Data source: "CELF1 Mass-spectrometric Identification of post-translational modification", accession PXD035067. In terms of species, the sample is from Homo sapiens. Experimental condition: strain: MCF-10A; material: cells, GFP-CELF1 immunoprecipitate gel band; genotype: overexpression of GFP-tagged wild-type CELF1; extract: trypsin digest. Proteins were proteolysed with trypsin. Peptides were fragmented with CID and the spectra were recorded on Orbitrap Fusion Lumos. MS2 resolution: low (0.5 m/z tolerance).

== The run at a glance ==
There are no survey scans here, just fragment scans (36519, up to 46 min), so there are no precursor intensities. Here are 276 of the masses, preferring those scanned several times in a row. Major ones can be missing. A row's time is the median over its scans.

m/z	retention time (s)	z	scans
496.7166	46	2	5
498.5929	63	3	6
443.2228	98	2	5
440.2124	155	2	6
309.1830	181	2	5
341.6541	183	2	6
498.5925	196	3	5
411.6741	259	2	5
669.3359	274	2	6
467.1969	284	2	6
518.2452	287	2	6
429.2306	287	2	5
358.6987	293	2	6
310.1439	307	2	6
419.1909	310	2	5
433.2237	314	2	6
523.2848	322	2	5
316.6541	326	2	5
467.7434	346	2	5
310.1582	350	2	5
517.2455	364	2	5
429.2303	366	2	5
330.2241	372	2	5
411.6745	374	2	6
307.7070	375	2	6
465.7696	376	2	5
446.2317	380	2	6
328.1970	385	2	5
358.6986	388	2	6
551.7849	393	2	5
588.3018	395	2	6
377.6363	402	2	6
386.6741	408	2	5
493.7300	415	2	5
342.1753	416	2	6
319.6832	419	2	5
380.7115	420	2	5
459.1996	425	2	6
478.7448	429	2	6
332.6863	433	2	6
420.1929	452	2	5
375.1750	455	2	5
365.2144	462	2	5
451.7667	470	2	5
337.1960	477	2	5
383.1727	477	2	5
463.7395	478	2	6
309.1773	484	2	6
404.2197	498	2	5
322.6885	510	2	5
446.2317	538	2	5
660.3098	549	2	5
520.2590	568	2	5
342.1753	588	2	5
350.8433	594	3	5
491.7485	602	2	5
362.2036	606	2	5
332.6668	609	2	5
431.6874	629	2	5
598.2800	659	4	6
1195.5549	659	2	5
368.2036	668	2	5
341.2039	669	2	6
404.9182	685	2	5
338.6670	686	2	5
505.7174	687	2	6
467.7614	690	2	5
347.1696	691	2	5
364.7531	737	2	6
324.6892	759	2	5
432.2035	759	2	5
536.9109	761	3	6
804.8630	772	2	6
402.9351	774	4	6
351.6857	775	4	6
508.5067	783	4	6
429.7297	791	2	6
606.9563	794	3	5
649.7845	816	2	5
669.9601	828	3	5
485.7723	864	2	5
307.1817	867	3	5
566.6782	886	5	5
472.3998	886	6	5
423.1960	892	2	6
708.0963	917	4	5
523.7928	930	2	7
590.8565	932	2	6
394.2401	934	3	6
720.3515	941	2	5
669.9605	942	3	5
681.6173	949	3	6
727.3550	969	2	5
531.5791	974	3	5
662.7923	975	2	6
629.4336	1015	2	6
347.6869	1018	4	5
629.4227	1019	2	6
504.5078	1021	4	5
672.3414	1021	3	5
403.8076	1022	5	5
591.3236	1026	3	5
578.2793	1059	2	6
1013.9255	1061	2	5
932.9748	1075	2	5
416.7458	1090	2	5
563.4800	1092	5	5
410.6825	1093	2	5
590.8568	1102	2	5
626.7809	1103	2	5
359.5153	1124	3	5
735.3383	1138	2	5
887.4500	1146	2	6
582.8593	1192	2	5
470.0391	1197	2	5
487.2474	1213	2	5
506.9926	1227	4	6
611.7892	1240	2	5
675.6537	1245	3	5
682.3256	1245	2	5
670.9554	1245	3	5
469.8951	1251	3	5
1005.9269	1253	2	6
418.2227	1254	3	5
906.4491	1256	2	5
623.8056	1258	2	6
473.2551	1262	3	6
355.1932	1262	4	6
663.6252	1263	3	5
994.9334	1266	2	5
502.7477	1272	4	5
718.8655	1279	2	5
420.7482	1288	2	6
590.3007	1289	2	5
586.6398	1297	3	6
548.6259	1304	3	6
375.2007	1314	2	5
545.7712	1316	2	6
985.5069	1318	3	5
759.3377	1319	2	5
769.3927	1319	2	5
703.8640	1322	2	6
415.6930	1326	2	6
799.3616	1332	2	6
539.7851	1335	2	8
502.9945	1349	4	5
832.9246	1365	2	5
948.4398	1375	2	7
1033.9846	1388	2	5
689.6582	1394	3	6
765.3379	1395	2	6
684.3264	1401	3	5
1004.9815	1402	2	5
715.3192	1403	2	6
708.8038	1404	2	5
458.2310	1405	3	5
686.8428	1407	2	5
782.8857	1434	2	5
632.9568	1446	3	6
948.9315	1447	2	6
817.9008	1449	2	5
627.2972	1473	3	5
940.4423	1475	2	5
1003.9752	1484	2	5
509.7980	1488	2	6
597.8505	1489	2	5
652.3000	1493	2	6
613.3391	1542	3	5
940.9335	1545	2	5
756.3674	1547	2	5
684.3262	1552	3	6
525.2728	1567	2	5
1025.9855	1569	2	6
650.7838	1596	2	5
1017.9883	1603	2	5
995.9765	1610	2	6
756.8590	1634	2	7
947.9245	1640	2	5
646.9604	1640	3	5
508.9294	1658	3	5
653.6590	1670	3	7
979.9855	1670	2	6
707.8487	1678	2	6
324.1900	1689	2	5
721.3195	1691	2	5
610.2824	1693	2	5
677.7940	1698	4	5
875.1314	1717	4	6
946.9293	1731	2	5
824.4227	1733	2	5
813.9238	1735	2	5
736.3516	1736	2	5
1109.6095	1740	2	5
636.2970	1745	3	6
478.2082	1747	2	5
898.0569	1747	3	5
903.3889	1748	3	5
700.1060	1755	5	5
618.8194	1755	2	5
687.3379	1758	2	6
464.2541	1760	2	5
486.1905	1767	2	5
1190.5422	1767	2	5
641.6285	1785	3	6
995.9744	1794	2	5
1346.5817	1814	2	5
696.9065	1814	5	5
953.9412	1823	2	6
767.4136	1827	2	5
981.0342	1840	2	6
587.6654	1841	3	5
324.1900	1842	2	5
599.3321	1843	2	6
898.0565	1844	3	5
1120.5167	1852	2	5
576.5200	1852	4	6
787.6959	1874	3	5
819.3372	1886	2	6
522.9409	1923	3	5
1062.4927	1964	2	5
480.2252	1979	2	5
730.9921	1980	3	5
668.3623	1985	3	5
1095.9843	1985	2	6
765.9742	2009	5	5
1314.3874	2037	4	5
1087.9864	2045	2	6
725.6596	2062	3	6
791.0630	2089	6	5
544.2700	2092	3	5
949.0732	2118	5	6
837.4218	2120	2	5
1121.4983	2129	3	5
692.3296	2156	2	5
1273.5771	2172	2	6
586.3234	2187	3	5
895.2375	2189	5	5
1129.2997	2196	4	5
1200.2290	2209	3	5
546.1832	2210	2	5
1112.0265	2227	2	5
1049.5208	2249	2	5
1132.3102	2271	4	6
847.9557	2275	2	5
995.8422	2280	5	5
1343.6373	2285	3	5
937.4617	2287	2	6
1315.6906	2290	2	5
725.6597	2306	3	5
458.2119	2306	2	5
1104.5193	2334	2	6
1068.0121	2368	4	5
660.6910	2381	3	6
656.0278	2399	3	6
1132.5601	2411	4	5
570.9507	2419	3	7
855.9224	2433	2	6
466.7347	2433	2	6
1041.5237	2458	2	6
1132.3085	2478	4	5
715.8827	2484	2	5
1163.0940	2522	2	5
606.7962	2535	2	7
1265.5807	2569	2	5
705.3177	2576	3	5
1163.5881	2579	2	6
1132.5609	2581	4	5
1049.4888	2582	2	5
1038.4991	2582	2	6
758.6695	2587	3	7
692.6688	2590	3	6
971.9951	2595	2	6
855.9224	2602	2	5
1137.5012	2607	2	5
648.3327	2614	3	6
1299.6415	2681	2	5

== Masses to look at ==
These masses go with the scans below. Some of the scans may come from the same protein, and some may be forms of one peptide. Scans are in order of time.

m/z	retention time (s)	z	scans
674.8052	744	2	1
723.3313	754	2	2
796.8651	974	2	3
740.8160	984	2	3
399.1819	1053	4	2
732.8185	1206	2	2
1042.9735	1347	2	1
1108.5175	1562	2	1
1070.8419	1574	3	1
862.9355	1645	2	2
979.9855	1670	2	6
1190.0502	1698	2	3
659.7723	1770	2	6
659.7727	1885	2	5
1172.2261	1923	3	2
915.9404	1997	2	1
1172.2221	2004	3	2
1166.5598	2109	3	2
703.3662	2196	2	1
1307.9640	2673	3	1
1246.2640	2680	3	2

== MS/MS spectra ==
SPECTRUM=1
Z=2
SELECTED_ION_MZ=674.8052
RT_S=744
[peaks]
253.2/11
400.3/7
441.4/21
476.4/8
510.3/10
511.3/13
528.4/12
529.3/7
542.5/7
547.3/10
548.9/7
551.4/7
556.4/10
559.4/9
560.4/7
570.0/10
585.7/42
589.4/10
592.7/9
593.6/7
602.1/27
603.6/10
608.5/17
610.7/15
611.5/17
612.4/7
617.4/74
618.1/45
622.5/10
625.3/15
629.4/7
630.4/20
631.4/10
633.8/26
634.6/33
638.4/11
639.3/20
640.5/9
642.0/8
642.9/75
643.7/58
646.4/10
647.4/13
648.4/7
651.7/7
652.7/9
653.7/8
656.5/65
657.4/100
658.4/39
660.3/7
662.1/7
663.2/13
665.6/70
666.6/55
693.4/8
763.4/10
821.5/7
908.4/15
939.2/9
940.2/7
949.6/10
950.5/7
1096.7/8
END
Peptide candidates:
1. DHM[Oxidation]KQHDFFK (confidence 0.99)
Protein: Green fluorescent protein (GFP, P42212, Aequorea victoria)
Peak assignments: [(253.2, "b2"), (400.3, "b3"), (441.4, "y3"), (510.3, "b4-H2O"), (511.3, "b4-NH3"), (528.4, "b4"), (548.9, "y8²⁺"), (556.4, "y4"), (602.1, "b9²⁺"), (617.4, "y9²⁺"), (638.4, "b5-H2O"), (639.3, "b5-NH3"), (640.5, "b5-NH3+i"), (656.5, "b5"), (665.6, "prec-H2O²⁺"), (693.4, "y5"), (821.5, "y6"), (908.4, "b7"), (949.6, "y7"), (950.5, "y7+i"), (1096.7, "y8")]

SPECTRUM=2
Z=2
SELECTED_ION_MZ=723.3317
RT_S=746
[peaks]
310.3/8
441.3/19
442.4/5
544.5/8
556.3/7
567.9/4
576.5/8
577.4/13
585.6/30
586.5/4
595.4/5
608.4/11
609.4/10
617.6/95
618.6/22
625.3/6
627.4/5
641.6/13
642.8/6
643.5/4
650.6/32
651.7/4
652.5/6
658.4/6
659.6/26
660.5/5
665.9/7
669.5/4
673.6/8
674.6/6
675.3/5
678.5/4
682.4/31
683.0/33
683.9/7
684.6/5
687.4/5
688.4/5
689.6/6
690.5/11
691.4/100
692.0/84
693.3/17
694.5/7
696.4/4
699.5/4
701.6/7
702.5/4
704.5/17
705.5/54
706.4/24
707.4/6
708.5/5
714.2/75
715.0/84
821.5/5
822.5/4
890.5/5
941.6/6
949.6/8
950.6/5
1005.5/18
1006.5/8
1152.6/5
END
Relative to scan 1, the neutral mass is about 97.05 Da heavier. The peaks in common include scan 1's y3, y4, y5, y6, y7 and y9²⁺. Shifted by that mass, divided by the ion's charge: that scan's b4 to 625.3 (b5 here), b7 to 1005.5 (b8 here), b9²⁺ to 650.6 (b10²⁺ here).
Peptide candidates:
1. PDHM[Oxidation]KQHDFFK (confidence 0.99)
Protein: Green fluorescent protein (GFP, P42212, Aequorea victoria)
Peak assignments: [(441.3, "y3"), (442.4, "y3+i"), (556.3, "y4"), (608.4, "b5-NH3 or y9-H2O²⁺"), (617.6, "y9²⁺"), (625.3, "b5"), (650.6, "b10²⁺"), (675.3, "y5-H2O"), (693.3, "y5"), (694.5, "y5+i"), (714.2, "prec-H2O²⁺"), (821.5, "y6"), (890.5, "b7"), (949.6, "y7"), (950.6, "y7+i"), (1005.5, "b8"), (1006.5, "b8+i"), (1152.6, "b9")]

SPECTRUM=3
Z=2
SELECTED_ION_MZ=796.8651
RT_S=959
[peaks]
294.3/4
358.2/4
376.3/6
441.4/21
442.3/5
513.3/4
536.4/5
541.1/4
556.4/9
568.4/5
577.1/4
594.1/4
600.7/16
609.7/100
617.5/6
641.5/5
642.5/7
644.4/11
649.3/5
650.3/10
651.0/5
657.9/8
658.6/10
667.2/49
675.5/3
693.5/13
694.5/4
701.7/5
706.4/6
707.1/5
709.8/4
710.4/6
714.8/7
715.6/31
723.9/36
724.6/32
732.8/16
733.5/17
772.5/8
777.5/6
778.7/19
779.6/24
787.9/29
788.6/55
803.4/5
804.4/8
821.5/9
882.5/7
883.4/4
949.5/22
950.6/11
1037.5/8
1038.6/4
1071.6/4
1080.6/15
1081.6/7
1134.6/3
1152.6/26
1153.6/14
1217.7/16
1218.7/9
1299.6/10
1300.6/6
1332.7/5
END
Compared with scan 2, the neutral mass is about 147.07 Da heavier. Shared peaks include that scan's y3, y4, y5, y6 and y7. Moved by the same mass, divided by the ion's charge: that scan's b5 to 772.5 (b6 here), b7 to 1037.5 (b8 here), b8 to 1152.6 (b9 here), b9 to 1299.6 (b10 here), b10²⁺ to 723.9 (b11²⁺ here).
Peptide candidates:
1. YPDHMKQHDFFK (confidence 0.99)
Protein: Green fluorescent protein (GFP, P42212, Aequorea victoria)
Peak assignments: [(294.3, "y2"), (358.2, "b3-H2O"), (376.3, "b3"), (441.4, "y3"), (442.3, "y3+i"), (513.3, "b4"), (556.4, "y4"), (609.7, "y9²⁺"), (644.4, "b5"), (650.3, "b10²⁺"), (667.2, "y10²⁺"), (693.5, "y5"), (694.5, "y5+i"), (715.6, "y11²⁺"), (723.9, "b11²⁺"), (772.5, "b6"), (787.9, "prec-H2O²⁺"), (803.4, "y6-H2O"), (804.4, "y6-NH3"), (821.5, "y6"), (882.5, "b7-H2O"), (949.5, "y7"), (950.6, "y7+i"), (1037.5, "b8"), (1038.6, "b8+i"), (1080.6, "y8"), (1081.6, "y8+i"), (1134.6, "b9-H2O"), (1152.6, "b9"), (1153.6, "b9+i"), (1217.7, "y9"), (1218.7, "y9+i"), (1299.6, "b10"), (1300.6, "b10+i"), (1332.7, "y10")]

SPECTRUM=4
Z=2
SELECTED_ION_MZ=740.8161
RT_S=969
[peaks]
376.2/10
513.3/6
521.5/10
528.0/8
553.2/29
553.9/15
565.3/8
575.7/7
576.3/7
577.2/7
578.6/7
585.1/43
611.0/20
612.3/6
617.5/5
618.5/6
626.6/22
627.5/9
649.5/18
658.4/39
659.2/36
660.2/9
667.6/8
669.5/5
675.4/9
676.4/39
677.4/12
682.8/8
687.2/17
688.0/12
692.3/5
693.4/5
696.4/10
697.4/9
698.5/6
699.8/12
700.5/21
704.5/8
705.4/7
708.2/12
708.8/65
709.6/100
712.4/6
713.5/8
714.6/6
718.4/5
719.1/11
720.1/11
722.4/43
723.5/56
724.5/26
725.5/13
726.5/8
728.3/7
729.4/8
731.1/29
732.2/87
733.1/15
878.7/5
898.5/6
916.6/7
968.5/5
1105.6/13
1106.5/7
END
Against scan 3, the neutral mass is about 112.10 Da lighter. Recurring here: that scan's b3 and b4. Shifted by that mass, divided by the ion's charge: that scan's y8 to 968.5 (y7 here), y9 to 1105.6 (y8 here), y9²⁺ to 553.2 (y8²⁺ here), y10²⁺ to 611.0 (y9²⁺ here).
Peptide candidates:
1. YPDHM[Oxidation]KQHDFF (confidence 0.99)
Protein: Green fluorescent protein (GFP, P42212, Aequorea victoria)
Peak assignments: [(376.2, "b3"), (513.3, "b4"), (553.2, "y8²⁺"), (565.3, "y4"), (585.1, "b9²⁺"), (611.0, "y9²⁺"), (658.4, "b10²⁺"), (732.2, "prec-H2O²⁺"), (898.5, "b7-H2O"), (968.5, "y7"), (1105.6, "y8"), (1106.5, "y8+i")]

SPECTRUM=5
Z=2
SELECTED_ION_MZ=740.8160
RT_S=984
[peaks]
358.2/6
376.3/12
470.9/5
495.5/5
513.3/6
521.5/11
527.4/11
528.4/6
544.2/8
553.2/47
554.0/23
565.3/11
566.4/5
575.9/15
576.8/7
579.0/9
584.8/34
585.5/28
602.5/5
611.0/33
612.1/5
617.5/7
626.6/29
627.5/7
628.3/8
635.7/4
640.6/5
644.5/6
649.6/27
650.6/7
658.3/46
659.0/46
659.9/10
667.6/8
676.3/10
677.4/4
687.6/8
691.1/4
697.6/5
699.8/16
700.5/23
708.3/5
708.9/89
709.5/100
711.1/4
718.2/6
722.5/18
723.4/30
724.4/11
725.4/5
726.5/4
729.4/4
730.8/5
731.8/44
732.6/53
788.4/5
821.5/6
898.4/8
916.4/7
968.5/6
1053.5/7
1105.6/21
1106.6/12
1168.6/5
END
The same precursor as scan 4 and at about the same time. Recurring here: scan 4's b4, b9²⁺, b10²⁺, y4, y7, y8, y8²⁺ and y9²⁺.
Peptide candidates:
1. YPDHM[Oxidation]KQHDFF (confidence 0.99)
Protein: Green fluorescent protein (GFP, P42212, Aequorea victoria)
Peak assignments: [(358.2, "b3-H2O"), (376.3, "b3"), (513.3, "b4"), (527.4, "b8²⁺"), (553.2, "y8²⁺"), (565.3, "y4"), (566.4, "y4+i"), (584.8, "b9²⁺"), (611.0, "y9²⁺"), (658.3, "b10²⁺"), (676.3, "y5-NH3"), (677.4, "y5-NH3+i"), (731.8, "prec-H2O²⁺"), (788.4, "b6"), (821.5, "y6"), (898.4, "b7-H2O"), (916.4, "b7"), (968.5, "y7"), (1053.5, "b8"), (1105.6, "y8"), (1106.6, "y8+i"), (1168.6, "b9")]

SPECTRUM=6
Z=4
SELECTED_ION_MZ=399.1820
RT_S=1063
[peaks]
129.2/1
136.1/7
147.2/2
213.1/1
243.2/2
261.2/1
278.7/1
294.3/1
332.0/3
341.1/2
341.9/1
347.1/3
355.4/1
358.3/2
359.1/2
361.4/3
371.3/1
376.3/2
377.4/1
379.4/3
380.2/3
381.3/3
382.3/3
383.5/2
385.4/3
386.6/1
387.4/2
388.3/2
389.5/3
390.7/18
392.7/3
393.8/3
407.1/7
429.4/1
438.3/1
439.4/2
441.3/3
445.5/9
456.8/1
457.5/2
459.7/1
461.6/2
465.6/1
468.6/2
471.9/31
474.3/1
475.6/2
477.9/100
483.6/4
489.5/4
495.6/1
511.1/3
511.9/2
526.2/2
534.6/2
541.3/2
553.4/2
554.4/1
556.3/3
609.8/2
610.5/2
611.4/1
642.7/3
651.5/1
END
Compared with scan 3, this peptide measures about 0.98 Da heavier. The peaks in common include scan 3's y3, y4 and y9²⁺.
Peptide candidates:
1. YPDHMKQ[Deamidated]HDFFK (confidence 0.95)
Protein: Green fluorescent protein (GFP, P42212, Aequorea victoria)
Peak assignments: [(441.3, "y3"), (445.5, "y10³⁺"), (471.9, "y11-H2O³⁺ or y11-NH3³⁺"), (477.9, "y11³⁺"), (541.3, "y8²⁺"), (556.3, "y4"), (609.8, "y9²⁺")]

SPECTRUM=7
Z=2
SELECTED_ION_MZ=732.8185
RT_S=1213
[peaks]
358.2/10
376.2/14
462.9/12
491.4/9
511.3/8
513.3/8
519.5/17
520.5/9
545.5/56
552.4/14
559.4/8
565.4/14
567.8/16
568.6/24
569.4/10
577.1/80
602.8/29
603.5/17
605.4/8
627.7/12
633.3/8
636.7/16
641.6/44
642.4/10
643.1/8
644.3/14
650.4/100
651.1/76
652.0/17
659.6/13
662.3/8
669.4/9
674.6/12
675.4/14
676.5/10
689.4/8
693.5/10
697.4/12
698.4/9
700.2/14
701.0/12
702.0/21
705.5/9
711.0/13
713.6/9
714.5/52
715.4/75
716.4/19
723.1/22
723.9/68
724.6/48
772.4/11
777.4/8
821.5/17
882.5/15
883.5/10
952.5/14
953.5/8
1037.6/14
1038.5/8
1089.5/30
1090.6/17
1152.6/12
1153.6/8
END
Relative to scan 5, this peptide measures about 16.00 Da lighter. Recurring here: that scan's b3, b4, y4 and y6. Shifted by that mass, divided by the ion's charge: that scan's b6 to 772.4, b8 to 1037.6, b9 to 1152.6, b9²⁺ to 577.1, b10²⁺ to 650.4.
Peptide candidates:
1. YPDHMKQHDFF (confidence 0.99)
Protein: Green fluorescent protein (GFP, P42212, Aequorea victoria)
Peak assignments: [(358.2, "b3-H2O"), (376.2, "b3"), (513.3, "b4"), (545.5, "y8²⁺"), (565.4, "y4"), (577.1, "b9²⁺"), (602.8, "y9²⁺"), (644.3, "b5"), (650.4, "b10²⁺"), (693.5, "y5"), (723.9, "prec-H2O²⁺"), (772.4, "b6"), (821.5, "y6"), (882.5, "b7-H2O"), (883.5, "b7-H2O+i"), (952.5, "y7"), (953.5, "y7+i"), (1037.6, "b8"), (1038.5, "b8+i"), (1089.5, "y8"), (1090.6, "y8+i"), (1152.6, "b9"), (1153.6, "b9+i")]

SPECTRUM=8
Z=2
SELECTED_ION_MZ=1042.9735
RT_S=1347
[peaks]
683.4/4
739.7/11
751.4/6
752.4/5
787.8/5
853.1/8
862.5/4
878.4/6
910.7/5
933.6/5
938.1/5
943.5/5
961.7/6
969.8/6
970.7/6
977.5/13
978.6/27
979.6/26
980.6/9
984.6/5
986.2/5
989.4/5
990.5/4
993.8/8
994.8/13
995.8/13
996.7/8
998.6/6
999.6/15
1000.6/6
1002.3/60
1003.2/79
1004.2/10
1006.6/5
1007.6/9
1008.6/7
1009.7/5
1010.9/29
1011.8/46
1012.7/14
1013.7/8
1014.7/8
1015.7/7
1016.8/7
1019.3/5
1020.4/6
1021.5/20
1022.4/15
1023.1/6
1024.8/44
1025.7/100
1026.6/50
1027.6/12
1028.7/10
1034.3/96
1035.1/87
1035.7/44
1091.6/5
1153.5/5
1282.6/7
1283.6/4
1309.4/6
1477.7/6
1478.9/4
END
Peptide candidates:
1. QHDFFKSAM[Oxidation]PEGYVQER (confidence 0.90)
Protein: Green fluorescent protein (GFP, P42212, Aequorea victoria)
Peak assignments: [(751.4, "y6"), (853.1, "y14²⁺"), (943.5, "b8-H2O"), (977.5, "y8"), (1034.3, "prec-H2O²⁺"), (1282.6, "y11"), (1283.6, "y11+i")]

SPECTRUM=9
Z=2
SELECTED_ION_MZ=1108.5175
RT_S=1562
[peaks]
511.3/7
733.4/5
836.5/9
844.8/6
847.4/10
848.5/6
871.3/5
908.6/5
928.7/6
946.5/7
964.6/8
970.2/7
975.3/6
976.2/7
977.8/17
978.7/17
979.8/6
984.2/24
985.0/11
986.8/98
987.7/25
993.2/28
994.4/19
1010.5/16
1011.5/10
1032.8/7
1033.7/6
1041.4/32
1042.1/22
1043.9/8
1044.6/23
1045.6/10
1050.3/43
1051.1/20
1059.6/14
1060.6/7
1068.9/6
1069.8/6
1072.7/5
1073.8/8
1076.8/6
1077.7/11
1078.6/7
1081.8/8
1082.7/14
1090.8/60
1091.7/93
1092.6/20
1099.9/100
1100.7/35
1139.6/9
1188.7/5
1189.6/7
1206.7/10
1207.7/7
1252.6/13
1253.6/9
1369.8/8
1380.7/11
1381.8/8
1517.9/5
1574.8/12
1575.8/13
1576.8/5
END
Peptide candidates:
1. EDGNILGHKLEYNYNSHNV (confidence 0.99)
Protein: Green fluorescent protein (GFP, P42212, Aequorea victoria)
Peak assignments: [(511.3, "b5-H2O"), (733.4, "y6"), (836.5, "b8"), (847.4, "y7"), (848.5, "y7+i"), (946.5, "b9-H2O"), (964.6, "b9"), (986.8, "y17²⁺"), (1010.5, "y8"), (1011.5, "y8+i"), (1050.3, "b18²⁺"), (1059.6, "b10-H2O"), (1077.7, "b10"), (1078.6, "b10+i"), (1099.9, "prec-H2O²⁺"), (1139.6, "y9"), (1188.7, "b11-H2O"), (1189.6, "b11-NH3"), (1206.7, "b11"), (1207.7, "b11+i"), (1252.6, "y10"), (1253.6, "y10+i"), (1369.8, "b12"), (1380.7, "y11"), (1381.8, "y11+i"), (1517.9, "y12"), (1574.8, "y13"), (1575.8, "y13+i")]

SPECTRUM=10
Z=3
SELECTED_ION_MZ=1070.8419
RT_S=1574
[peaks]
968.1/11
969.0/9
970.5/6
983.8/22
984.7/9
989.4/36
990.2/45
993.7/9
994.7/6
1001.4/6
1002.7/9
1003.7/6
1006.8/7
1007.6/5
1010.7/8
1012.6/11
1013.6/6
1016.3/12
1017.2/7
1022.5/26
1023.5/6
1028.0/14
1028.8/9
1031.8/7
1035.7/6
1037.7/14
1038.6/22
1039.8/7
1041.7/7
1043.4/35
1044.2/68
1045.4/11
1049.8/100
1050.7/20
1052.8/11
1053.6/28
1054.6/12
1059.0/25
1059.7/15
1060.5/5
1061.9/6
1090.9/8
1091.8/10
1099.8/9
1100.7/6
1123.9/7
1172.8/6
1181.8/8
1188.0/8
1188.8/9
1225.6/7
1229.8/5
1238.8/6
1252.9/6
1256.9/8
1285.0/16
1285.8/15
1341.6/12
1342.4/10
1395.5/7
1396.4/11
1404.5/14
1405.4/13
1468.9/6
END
Peptide candidates:
1. EDGNILGHKLEYNYN[Deamidated]SHNVYIM[Oxidation]ADKQK (confidence 0.30)
2. EDGNILGHKLEYN[Deamidated]YNSHNVYIM[Oxidation]ADKQK (confidence 0.25)
3. EDGNILGHKLEYNYNSHN[Deamidated]VYIM[Oxidation]ADKQK (confidence 0.10)
The fragments leave the site open.
Protein: Green fluorescent protein (GFP, P42212, Aequorea victoria), if the peptide is right
Peak assignments under the best match: [(989.4, "y25³⁺"), (993.7, "b17²⁺"), (1012.6, "y8"), (1013.6, "y8+i"), (1225.6, "y10"), (1256.9, "y20²⁺"), (1285.0, "y21²⁺"), (1404.5, "b24²⁺"), (1468.9, "b25²⁺")]

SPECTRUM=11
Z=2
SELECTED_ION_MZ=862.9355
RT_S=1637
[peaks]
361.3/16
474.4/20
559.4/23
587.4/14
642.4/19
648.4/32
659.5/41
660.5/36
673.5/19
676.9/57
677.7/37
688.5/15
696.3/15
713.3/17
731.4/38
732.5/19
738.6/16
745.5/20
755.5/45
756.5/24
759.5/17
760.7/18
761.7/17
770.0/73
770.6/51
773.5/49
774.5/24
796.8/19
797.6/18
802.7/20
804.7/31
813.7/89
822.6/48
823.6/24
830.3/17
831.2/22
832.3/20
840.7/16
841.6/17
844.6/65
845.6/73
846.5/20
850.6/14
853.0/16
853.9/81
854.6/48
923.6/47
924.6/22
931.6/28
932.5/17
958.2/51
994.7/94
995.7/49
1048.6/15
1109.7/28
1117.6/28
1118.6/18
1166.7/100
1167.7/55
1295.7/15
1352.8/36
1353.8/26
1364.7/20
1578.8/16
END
Peptide candidates:
1. VSGEGEGDATYGKLTLK (confidence 0.99)
Protein: Green fluorescent protein (GFP, P42212, Aequorea victoria)
Peak assignments: [(361.3, "y3"), (474.4, "y4"), (559.4, "b6"), (642.4, "y6-NH3"), (648.4, "y12²⁺"), (659.5, "y6"), (676.9, "y13²⁺"), (713.3, "b8-H2O"), (731.4, "b8"), (732.5, "b8+i"), (770.0, "y15²⁺"), (813.7, "y16²⁺"), (822.6, "y7"), (823.6, "y7+i"), (853.9, "prec-H2O²⁺"), (923.6, "y8"), (924.6, "y8+i"), (994.7, "y9"), (995.7, "y9+i"), (1048.6, "b11-H2O"), (1109.7, "y10"), (1166.7, "y11"), (1167.7, "y11+i"), (1295.7, "y12"), (1352.8, "y13"), (1353.8, "y13+i"), (1364.7, "b14"), (1578.8, "b16")]

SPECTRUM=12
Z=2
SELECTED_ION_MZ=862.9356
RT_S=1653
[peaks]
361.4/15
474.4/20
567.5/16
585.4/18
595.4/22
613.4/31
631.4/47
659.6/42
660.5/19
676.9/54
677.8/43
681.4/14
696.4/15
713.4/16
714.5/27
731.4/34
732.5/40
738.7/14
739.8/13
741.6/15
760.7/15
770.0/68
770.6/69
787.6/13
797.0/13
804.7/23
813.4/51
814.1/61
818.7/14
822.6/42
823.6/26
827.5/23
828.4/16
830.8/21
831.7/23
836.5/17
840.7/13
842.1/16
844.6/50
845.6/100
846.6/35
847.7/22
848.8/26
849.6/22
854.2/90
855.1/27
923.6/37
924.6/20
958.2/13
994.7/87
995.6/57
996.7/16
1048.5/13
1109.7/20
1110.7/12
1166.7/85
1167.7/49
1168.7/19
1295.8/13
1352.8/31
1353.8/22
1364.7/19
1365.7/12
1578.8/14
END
Same precursor as scan 11 and at about the same time. Shared peaks include scan 11's y9, y10, y11, y12, y13, y13²⁺, y15²⁺ and y16²⁺.
Peptide candidates:
1. VSGEGEGDATYGKLTLK (confidence 0.99)
Protein: Green fluorescent protein (GFP, P42212, Aequorea victoria)
Peak assignments: [(361.4, "y3"), (474.4, "y4"), (585.4, "y5-NH3"), (659.6, "y6"), (660.5, "y6+i"), (676.9, "y13²⁺"), (713.4, "b8-H2O"), (731.4, "b8"), (741.6, "y14²⁺"), (770.0, "y15²⁺"), (813.4, "y16²⁺"), (822.6, "y7"), (823.6, "y7+i"), (854.2, "prec-H2O²⁺"), (923.6, "y8"), (924.6, "y8+i"), (994.7, "y9"), (995.6, "y9+i"), (1048.5, "b11-H2O"), (1109.7, "y10"), (1110.7, "y10+i"), (1166.7, "y11"), (1167.7, "y11+i"), (1295.8, "y12"), (1352.8, "y13"), (1353.8, "y13+i"), (1364.7, "b14"), (1365.7, "b14+i"), (1578.8, "b16")]

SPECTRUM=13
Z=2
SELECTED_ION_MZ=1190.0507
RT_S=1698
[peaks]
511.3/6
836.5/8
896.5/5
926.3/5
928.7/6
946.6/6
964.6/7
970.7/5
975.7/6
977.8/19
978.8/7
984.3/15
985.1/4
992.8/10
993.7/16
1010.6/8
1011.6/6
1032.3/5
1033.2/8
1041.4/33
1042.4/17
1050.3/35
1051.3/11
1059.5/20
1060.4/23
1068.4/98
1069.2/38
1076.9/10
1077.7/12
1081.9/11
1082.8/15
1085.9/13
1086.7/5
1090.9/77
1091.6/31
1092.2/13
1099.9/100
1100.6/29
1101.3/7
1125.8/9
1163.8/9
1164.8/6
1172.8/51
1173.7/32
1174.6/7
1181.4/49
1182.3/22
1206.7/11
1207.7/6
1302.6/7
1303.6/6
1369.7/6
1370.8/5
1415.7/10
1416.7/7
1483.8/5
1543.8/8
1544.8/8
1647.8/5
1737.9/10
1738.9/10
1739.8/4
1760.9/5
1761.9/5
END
Against scan 9, the neutral mass is about 163.07 Da heavier. Recurring here: that scan's b8, b9, b10, b11, b12 and b18²⁺. Moved by the same mass: scan 9's y6 to 896.5 (y7 here), y7 to 1010.6 (y8 here), y9 to 1302.6 (y10 here), y10 to 1415.7 (y11 here), y11 to 1543.8 (y12 here).
Peptide candidates:
1. EDGNILGHKLEYNYNSHNVY (confidence 0.99)
Protein: Green fluorescent protein (GFP, P42212, Aequorea victoria)
Peak assignments: [(511.3, "b5-H2O"), (836.5, "b8"), (896.5, "y7"), (926.3, "y15²⁺"), (946.6, "b9-H2O"), (964.6, "b9"), (1010.6, "y8"), (1011.6, "y8+i"), (1050.3, "b18²⁺"), (1059.5, "b10-H2O"), (1068.4, "y18²⁺"), (1077.7, "b10"), (1099.9, "b19²⁺"), (1125.8, "y19²⁺"), (1181.4, "prec-H2O²⁺"), (1206.7, "b11"), (1207.7, "b11+i"), (1302.6, "y10"), (1303.6, "y10+i"), (1369.7, "b12"), (1370.8, "b12+i"), (1415.7, "y11"), (1416.7, "y11+i"), (1483.8, "b13"), (1543.8, "y12"), (1544.8, "y12+i"), (1737.9, "y14"), (1738.9, "y14+i"), (1760.9, "b15"), (1761.9, "b15+i")]

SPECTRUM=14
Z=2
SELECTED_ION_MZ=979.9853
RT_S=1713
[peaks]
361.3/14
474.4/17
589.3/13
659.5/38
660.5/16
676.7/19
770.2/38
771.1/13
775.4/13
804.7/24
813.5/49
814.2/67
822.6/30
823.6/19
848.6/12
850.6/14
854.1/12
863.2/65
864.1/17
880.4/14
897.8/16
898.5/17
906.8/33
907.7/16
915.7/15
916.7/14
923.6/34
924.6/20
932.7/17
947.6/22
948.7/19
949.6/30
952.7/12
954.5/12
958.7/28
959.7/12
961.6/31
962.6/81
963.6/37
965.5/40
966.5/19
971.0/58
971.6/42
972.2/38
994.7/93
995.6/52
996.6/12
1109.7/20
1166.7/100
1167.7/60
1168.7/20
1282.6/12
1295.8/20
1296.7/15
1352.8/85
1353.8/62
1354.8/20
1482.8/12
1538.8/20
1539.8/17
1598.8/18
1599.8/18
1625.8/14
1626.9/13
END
Compared with scan 12, this peptide measures about 234.10 Da heavier. Shared peaks include scan 12's y8, y9, y10, y11, y12, y13, y15²⁺ and y16²⁺. Moved by the same mass: scan 12's b8 to 965.5 (b10 here), b14 to 1598.8 (b16 here).
Peptide candidates:
1. FSVSGEGEGDATYGKLTLK (confidence 0.99)
Protein: Green fluorescent protein (GFP, P42212, Aequorea victoria)
Peak assignments: [(361.3, "y3"), (474.4, "y4"), (589.3, "b6-H2O"), (659.5, "y6"), (660.5, "y6+i"), (770.2, "y15²⁺"), (775.4, "b8-H2O"), (813.5, "y16²⁺"), (822.6, "y7"), (823.6, "y7+i"), (850.6, "b17²⁺ or b9"), (854.1, "y17-H2O²⁺"), (863.2, "y17²⁺"), (906.8, "y18²⁺"), (923.6, "y8"), (924.6, "y8+i"), (965.5, "b10"), (966.5, "b10+i"), (971.0, "prec-H2O²⁺"), (994.7, "y9"), (995.6, "y9+i"), (1109.7, "y10"), (1166.7, "y11"), (1167.7, "y11+i"), (1282.6, "b13-H2O"), (1295.8, "y12"), (1296.7, "y12+i"), (1352.8, "y13"), (1353.8, "y13+i"), (1538.8, "y15"), (1539.8, "y15+i"), (1598.8, "b16"), (1599.8, "b16+i"), (1625.8, "y16"), (1626.9, "y16+i")]

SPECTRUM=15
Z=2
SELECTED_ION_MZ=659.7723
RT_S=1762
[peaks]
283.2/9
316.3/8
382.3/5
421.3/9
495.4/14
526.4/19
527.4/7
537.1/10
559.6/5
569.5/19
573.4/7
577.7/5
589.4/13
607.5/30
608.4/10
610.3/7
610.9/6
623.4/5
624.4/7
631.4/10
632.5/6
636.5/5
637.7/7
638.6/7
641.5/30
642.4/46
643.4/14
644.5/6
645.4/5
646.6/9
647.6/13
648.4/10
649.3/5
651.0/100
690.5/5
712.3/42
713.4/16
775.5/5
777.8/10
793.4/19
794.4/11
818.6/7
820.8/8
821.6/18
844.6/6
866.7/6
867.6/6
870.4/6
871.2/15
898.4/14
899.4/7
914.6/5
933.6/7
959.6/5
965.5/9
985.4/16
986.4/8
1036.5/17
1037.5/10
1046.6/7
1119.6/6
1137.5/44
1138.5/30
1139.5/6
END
Relative to scan 14, this peptide measures about 640.43 Da lighter. Shared peaks include that scan's b10. Moved by the same mass: that scan's y8 to 283.2 (y2 here), y11 to 526.4 (y5 here), y13 to 712.3 (y7 here), y15 to 898.4 (y9 here), y16 to 985.4 (y10 here).
Peptide candidates:
1. FSVSGEGEGDATY (confidence 0.99)
Protein: Green fluorescent protein (GFP, P42212, Aequorea victoria)
Peak assignments: [(283.2, "y2"), (316.3, "b3-H2O"), (421.3, "b4"), (526.4, "y5"), (527.4, "y5+i"), (589.4, "b6-H2O"), (607.5, "b6"), (608.4, "b6+i"), (651.0, "prec-H2O²⁺"), (712.3, "y7"), (713.4, "y7+i"), (775.5, "b8-H2O"), (793.4, "b8"), (794.4, "b8+i"), (898.4, "y9"), (899.4, "y9+i"), (965.5, "b10"), (985.4, "y10"), (986.4, "y10+i"), (1036.5, "b11"), (1037.5, "b11+i"), (1119.6, "b12-H2O"), (1137.5, "b12"), (1138.5, "b12+i")]

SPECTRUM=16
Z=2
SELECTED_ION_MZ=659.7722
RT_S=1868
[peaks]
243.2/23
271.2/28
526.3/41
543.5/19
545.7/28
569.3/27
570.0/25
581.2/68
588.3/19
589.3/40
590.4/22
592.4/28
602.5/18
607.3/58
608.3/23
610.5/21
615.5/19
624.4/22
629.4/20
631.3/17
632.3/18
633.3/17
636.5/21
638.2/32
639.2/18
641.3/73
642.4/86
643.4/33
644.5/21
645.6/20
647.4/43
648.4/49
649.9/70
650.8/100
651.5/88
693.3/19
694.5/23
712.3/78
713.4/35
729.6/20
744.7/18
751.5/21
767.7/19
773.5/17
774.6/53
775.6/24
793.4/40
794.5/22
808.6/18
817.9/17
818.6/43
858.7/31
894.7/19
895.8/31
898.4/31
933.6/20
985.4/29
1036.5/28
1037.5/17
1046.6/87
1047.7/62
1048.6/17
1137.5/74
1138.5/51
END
Same precursor as scan 15, but 2 min later. Shared peaks include that scan's b6, b8, b11, b12, y5, y7, y9 and y10.
Peptide candidates:
1. FSVSGEGEGDATY (confidence 0.99)
Protein: Green fluorescent protein (GFP, P42212, Aequorea victoria)
Peak assignments: [(526.3, "y5"), (589.3, "b6-H2O"), (607.3, "b6"), (608.3, "b6+i"), (650.8, "prec-H2O²⁺"), (712.3, "y7"), (713.4, "y7+i"), (793.4, "b8"), (794.5, "b8+i"), (898.4, "y9"), (985.4, "y10"), (1036.5, "b11"), (1037.5, "b11+i"), (1137.5, "b12"), (1138.5, "b12+i")]

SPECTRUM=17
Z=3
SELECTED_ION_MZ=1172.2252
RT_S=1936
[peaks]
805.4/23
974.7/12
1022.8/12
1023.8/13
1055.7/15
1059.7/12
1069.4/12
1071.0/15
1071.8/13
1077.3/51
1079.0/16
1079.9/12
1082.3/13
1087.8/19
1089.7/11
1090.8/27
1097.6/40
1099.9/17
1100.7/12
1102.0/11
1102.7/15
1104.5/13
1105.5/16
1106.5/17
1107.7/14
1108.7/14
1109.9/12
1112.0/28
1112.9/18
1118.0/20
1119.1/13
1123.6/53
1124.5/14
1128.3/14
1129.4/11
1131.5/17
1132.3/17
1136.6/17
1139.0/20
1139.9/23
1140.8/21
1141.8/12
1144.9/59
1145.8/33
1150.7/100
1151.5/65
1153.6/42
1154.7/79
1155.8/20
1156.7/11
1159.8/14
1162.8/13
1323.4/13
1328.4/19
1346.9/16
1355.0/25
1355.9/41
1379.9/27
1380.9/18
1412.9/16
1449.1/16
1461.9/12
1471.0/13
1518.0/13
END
Peptide candidates:
1. GIDFKEDGNILGHKLEYNYNSHNVYIM[Oxidation]ADK as its M+1 isotope (confidence 0.60)
Protein: Green fluorescent protein (GFP, P42212, Aequorea victoria), if the peptide is right
Peak assignments: [(805.4, "b7"), (1022.8, "b18²⁺"), (1059.7, "y17²⁺"), (1077.3, "y27³⁺"), (1089.7, "b10"), (1106.5, "y9"), (1107.7, "y9+i"), (1123.6, "b29³⁺"), (1128.3, "y18²⁺"), (1379.9, "b24²⁺"), (1412.9, "y24²⁺"), (1518.0, "b26²⁺")]

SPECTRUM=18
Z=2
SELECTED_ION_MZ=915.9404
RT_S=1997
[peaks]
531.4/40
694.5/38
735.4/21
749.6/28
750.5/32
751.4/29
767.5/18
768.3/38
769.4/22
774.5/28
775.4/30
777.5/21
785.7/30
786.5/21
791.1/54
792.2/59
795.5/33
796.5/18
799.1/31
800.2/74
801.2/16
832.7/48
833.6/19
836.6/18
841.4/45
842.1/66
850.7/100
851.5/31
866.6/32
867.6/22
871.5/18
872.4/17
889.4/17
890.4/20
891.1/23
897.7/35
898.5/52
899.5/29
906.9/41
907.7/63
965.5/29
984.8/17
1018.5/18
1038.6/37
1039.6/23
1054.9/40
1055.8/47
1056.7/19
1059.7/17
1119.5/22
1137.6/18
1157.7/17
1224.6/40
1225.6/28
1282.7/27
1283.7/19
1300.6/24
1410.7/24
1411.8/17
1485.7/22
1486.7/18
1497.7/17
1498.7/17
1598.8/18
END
Relative to scan 14, this peptide measures about 128.09 Da lighter. Recurring here: scan 14's b10 and b16. Moved by the same mass: scan 14's y6 to 531.4 (y5 here), y7 to 694.5 (y6 here), y8 to 795.5 (y7 here), y9 to 866.6 (y8 here), y11 to 1038.6 (y10 here).
Peptide candidates:
1. FSVSGEGEGDATYGKLTL (confidence 0.99)
Protein: Green fluorescent protein (GFP, P42212, Aequorea victoria)
Peak assignments: [(531.4, "y5"), (694.5, "y6"), (749.6, "y15²⁺"), (775.4, "b8-H2O"), (777.5, "y7-H2O"), (795.5, "y7"), (796.5, "y7+i"), (799.1, "y16²⁺"), (800.2, "b16²⁺"), (850.7, "b17²⁺"), (866.6, "y8"), (867.6, "y8+i"), (906.9, "prec-H2O²⁺"), (965.5, "b10"), (1018.5, "b11-H2O"), (1038.6, "y10"), (1039.6, "y10+i"), (1119.5, "b12-H2O"), (1137.6, "b12"), (1224.6, "y12"), (1225.6, "y12+i"), (1282.7, "b13-H2O"), (1283.7, "b13-H2O+i"), (1300.6, "b13"), (1410.7, "y14"), (1411.8, "y14+i"), (1485.7, "b15"), (1486.7, "b15+i"), (1497.7, "y15"), (1498.7, "y15+i"), (1598.8, "b16")]

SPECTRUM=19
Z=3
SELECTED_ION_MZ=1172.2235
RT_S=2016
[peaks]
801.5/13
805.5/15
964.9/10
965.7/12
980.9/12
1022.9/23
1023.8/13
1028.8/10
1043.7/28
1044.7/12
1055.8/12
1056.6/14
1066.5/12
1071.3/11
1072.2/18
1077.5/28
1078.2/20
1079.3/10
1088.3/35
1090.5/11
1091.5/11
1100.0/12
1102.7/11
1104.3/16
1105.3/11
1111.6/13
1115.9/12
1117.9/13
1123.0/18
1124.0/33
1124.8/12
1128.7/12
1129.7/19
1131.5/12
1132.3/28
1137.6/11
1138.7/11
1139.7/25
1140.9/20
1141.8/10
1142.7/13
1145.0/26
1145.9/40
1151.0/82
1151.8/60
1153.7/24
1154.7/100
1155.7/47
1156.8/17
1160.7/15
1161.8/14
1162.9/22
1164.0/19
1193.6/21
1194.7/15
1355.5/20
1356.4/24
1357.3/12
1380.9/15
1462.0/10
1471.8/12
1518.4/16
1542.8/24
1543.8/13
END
Peptide candidates: unknown

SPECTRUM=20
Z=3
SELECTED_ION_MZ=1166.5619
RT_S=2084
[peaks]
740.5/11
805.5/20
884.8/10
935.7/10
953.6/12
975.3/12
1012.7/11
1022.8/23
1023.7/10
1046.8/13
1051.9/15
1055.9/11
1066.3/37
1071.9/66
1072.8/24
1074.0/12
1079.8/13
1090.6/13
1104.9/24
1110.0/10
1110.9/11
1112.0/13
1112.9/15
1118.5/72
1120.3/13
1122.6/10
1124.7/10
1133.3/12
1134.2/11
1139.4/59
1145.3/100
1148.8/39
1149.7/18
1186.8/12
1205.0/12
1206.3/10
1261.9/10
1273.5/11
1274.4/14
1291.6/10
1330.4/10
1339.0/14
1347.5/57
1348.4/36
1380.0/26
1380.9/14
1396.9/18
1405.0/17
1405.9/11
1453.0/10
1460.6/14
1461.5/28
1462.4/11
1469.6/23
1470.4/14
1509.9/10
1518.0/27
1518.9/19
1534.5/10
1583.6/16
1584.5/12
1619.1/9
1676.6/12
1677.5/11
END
Peptide candidates:
1. GIDFKEDGNILGHKLEYNYNSHNVYIMADK (confidence 0.99)
Protein: Green fluorescent protein (GFP, P42212, Aequorea victoria)
Peak assignments: [(740.5, "y6"), (805.5, "b7"), (953.6, "y8"), (1022.8, "b18²⁺ or y26³⁺"), (1071.9, "y27³⁺"), (1090.6, "y9"), (1120.3, "y18²⁺"), (1148.8, "y19²⁺"), (1205.0, "y20²⁺ or b21²⁺"), (1261.9, "y21²⁺"), (1273.5, "b22²⁺ or y11-H2O"), (1291.6, "y11"), (1330.4, "b23²⁺"), (1347.5, "y23²⁺"), (1380.0, "b24²⁺"), (1405.0, "y24²⁺"), (1461.5, "b25²⁺"), (1469.6, "y25²⁺"), (1518.0, "b26²⁺"), (1583.6, "b27²⁺"), (1619.1, "b28²⁺"), (1676.6, "b29²⁺")]

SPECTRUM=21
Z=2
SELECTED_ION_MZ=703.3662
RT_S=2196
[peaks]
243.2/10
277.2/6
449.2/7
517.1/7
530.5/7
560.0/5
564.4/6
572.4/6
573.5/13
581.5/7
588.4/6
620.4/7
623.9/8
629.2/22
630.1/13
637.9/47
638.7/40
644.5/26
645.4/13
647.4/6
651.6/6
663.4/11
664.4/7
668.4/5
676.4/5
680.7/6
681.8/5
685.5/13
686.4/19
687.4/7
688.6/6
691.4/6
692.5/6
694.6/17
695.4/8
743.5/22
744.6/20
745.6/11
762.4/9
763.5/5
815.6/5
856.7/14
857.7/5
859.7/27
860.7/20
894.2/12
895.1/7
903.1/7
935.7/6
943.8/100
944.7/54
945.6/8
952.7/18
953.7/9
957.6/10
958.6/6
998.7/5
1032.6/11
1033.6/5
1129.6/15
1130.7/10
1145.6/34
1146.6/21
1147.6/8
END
Peptide candidates:
1. FEGDTLVNRIEL (confidence 0.99)
Protein: Green fluorescent protein (GFP, P42212, Aequorea victoria)
Peak assignments: [(243.2, "y2-H2O"), (277.2, "b2"), (449.2, "b4"), (530.5, "y4"), (573.5, "b10²⁺"), (637.9, "b11²⁺"), (644.5, "y5"), (645.4, "y5+i"), (663.4, "b6"), (694.6, "prec-H2O²⁺"), (743.5, "y6"), (762.4, "b7"), (763.5, "b7+i"), (856.7, "y7"), (857.7, "y7+i"), (957.6, "y8"), (958.6, "y8+i"), (1032.6, "b9"), (1033.6, "b9+i"), (1129.6, "y10"), (1130.7, "y10+i"), (1145.6, "b10"), (1146.6, "b10+i")]

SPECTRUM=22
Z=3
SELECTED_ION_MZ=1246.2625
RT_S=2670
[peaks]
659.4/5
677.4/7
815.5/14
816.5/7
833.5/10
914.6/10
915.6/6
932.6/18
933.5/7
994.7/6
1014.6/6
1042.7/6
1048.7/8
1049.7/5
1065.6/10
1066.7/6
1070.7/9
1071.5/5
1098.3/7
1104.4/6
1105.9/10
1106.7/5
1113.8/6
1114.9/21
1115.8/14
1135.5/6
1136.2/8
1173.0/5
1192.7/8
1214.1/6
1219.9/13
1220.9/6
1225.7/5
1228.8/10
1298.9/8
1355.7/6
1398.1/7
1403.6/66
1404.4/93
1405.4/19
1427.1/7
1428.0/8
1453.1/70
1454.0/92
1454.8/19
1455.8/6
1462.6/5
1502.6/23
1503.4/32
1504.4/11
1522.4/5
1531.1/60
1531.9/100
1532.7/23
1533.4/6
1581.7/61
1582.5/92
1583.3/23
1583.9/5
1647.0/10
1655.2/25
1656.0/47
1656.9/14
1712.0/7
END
Peptide candidates:
1. GEELFTGVVPILVELDGDVNGHKFSVSGEGEGDATY (confidence 0.90)
Protein: Green fluorescent protein (GFP, P42212, Aequorea victoria)
Peak assignments: [(659.4, "b6-H2O"), (677.4, "b6"), (815.5, "b8-H2O"), (816.5, "b8-H2O+i"), (833.5, "b8"), (914.6, "b9-H2O"), (915.6, "b9-H2O+i"), (932.6, "b9"), (1403.6, "y27²⁺"), (1453.1, "y28²⁺"), (1502.6, "y29²⁺"), (1531.1, "y30²⁺"), (1581.7, "y31²⁺"), (1655.2, "y32²⁺"), (1712.0, "b16")]

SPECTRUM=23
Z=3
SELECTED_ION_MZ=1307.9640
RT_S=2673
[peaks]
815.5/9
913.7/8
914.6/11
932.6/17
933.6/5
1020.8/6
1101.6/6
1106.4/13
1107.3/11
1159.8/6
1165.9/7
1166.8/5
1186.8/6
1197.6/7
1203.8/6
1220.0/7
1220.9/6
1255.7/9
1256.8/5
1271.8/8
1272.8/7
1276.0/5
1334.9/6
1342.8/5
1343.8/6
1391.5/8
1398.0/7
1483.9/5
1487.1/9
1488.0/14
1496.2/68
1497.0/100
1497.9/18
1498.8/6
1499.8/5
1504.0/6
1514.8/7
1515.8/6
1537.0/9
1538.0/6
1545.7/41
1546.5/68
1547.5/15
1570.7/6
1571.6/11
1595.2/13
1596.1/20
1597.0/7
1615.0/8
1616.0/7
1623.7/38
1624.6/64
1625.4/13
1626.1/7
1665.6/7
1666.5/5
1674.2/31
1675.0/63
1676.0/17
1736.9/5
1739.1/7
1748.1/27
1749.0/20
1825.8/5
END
Relative to scan 22, this peptide measures about 185.10 Da heavier. Recurring here: scan 22's b9. Moved by the same mass, divided by the ion's charge: scan 22's y27²⁺ to 1496.2 (y29²⁺ here), y28²⁺ to 1545.7 (y30²⁺ here), y29²⁺ to 1595.2 (y31²⁺ here), y30²⁺ to 1623.7 (y32²⁺ here), y31²⁺ to 1674.2 (y33²⁺ here).
Peptide candidates:
1. GEELFTGVVPILVELDGDVNGHKFSVSGEGEGDATYGK (confidence 0.90)
Protein: Green fluorescent protein (GFP, P42212, Aequorea victoria)
Peak assignments: [(815.5, "b8-H2O"), (914.6, "b9-H2O"), (932.6, "b9"), (933.6, "b9+i"), (1106.4, "y22²⁺"), (1220.0, "y24²⁺"), (1255.7, "b12"), (1256.8, "b12+i"), (1483.9, "b14"), (1487.1, "y29-H2O²⁺ or y29-NH3²⁺"), (1496.2, "y29²⁺"), (1545.7, "y30²⁺"), (1595.2, "y31²⁺"), (1623.7, "y32²⁺"), (1674.2, "y33²⁺"), (1825.8, "y18")]

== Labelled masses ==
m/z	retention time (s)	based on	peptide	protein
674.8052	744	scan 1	DHM[Oxidation]KQHDFFK	GFP
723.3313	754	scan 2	PDHM[Oxidation]KQHDFFK	GFP
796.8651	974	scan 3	YPDHMKQHDFFK	GFP
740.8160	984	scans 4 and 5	YPDHM[Oxidation]KQHDFF	GFP
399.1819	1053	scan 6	YPDHMKQ[Deamidated]HDFFK	GFP
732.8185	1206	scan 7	YPDHMKQHDFF	GFP
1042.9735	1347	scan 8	QHDFFKSAM[Oxidation]PEGYVQER	GFP
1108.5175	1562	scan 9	EDGNILGHKLEYNYNSHNV	GFP
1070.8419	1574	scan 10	EDGNILGHKLEYNYN[Deamidated]SHNVYIM[Oxidation]ADKQK (only a guess)	GFP, if the peptide is right
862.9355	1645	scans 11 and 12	VSGEGEGDATYGKLTLK	GFP
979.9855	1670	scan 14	FSVSGEGEGDATYGKLTLK	GFP
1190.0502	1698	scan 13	EDGNILGHKLEYNYNSHNVY	GFP
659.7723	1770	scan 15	FSVSGEGEGDATY	GFP
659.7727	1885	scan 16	FSVSGEGEGDATY	GFP
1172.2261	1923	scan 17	GIDFKEDGNILGHKLEYNYNSHNVYIM[Oxidation]ADK as its M+1 isotope (uncertain)	GFP, if the peptide is right
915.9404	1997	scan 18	FSVSGEGEGDATYGKLTL	GFP
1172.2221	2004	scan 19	not assigned	-
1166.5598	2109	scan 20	GIDFKEDGNILGHKLEYNYNSHNVYIMADK	GFP
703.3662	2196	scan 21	FEGDTLVNRIEL	GFP
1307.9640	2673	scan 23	GEELFTGVVPILVELDGDVNGHKFSVSGEGEGDATYGK	GFP
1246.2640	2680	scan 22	GEELFTGVVPILVELDGDVNGHKFSVSGEGEGDATY	GFP

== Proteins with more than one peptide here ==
- Scans 1, 2, 3, 4, 5, 6, 7, 8, 9, 11, 12, 13, 14, 15, 16, 18, 20, 21, 22 and 23: 15 peptides of Green fluorescent protein (GFP, P42212, Aequorea victoria). These scans cover residues 4-45, 74-96, 114-125 and 127-156 of its 238 residues. Scans 10 and 17 may belong here too.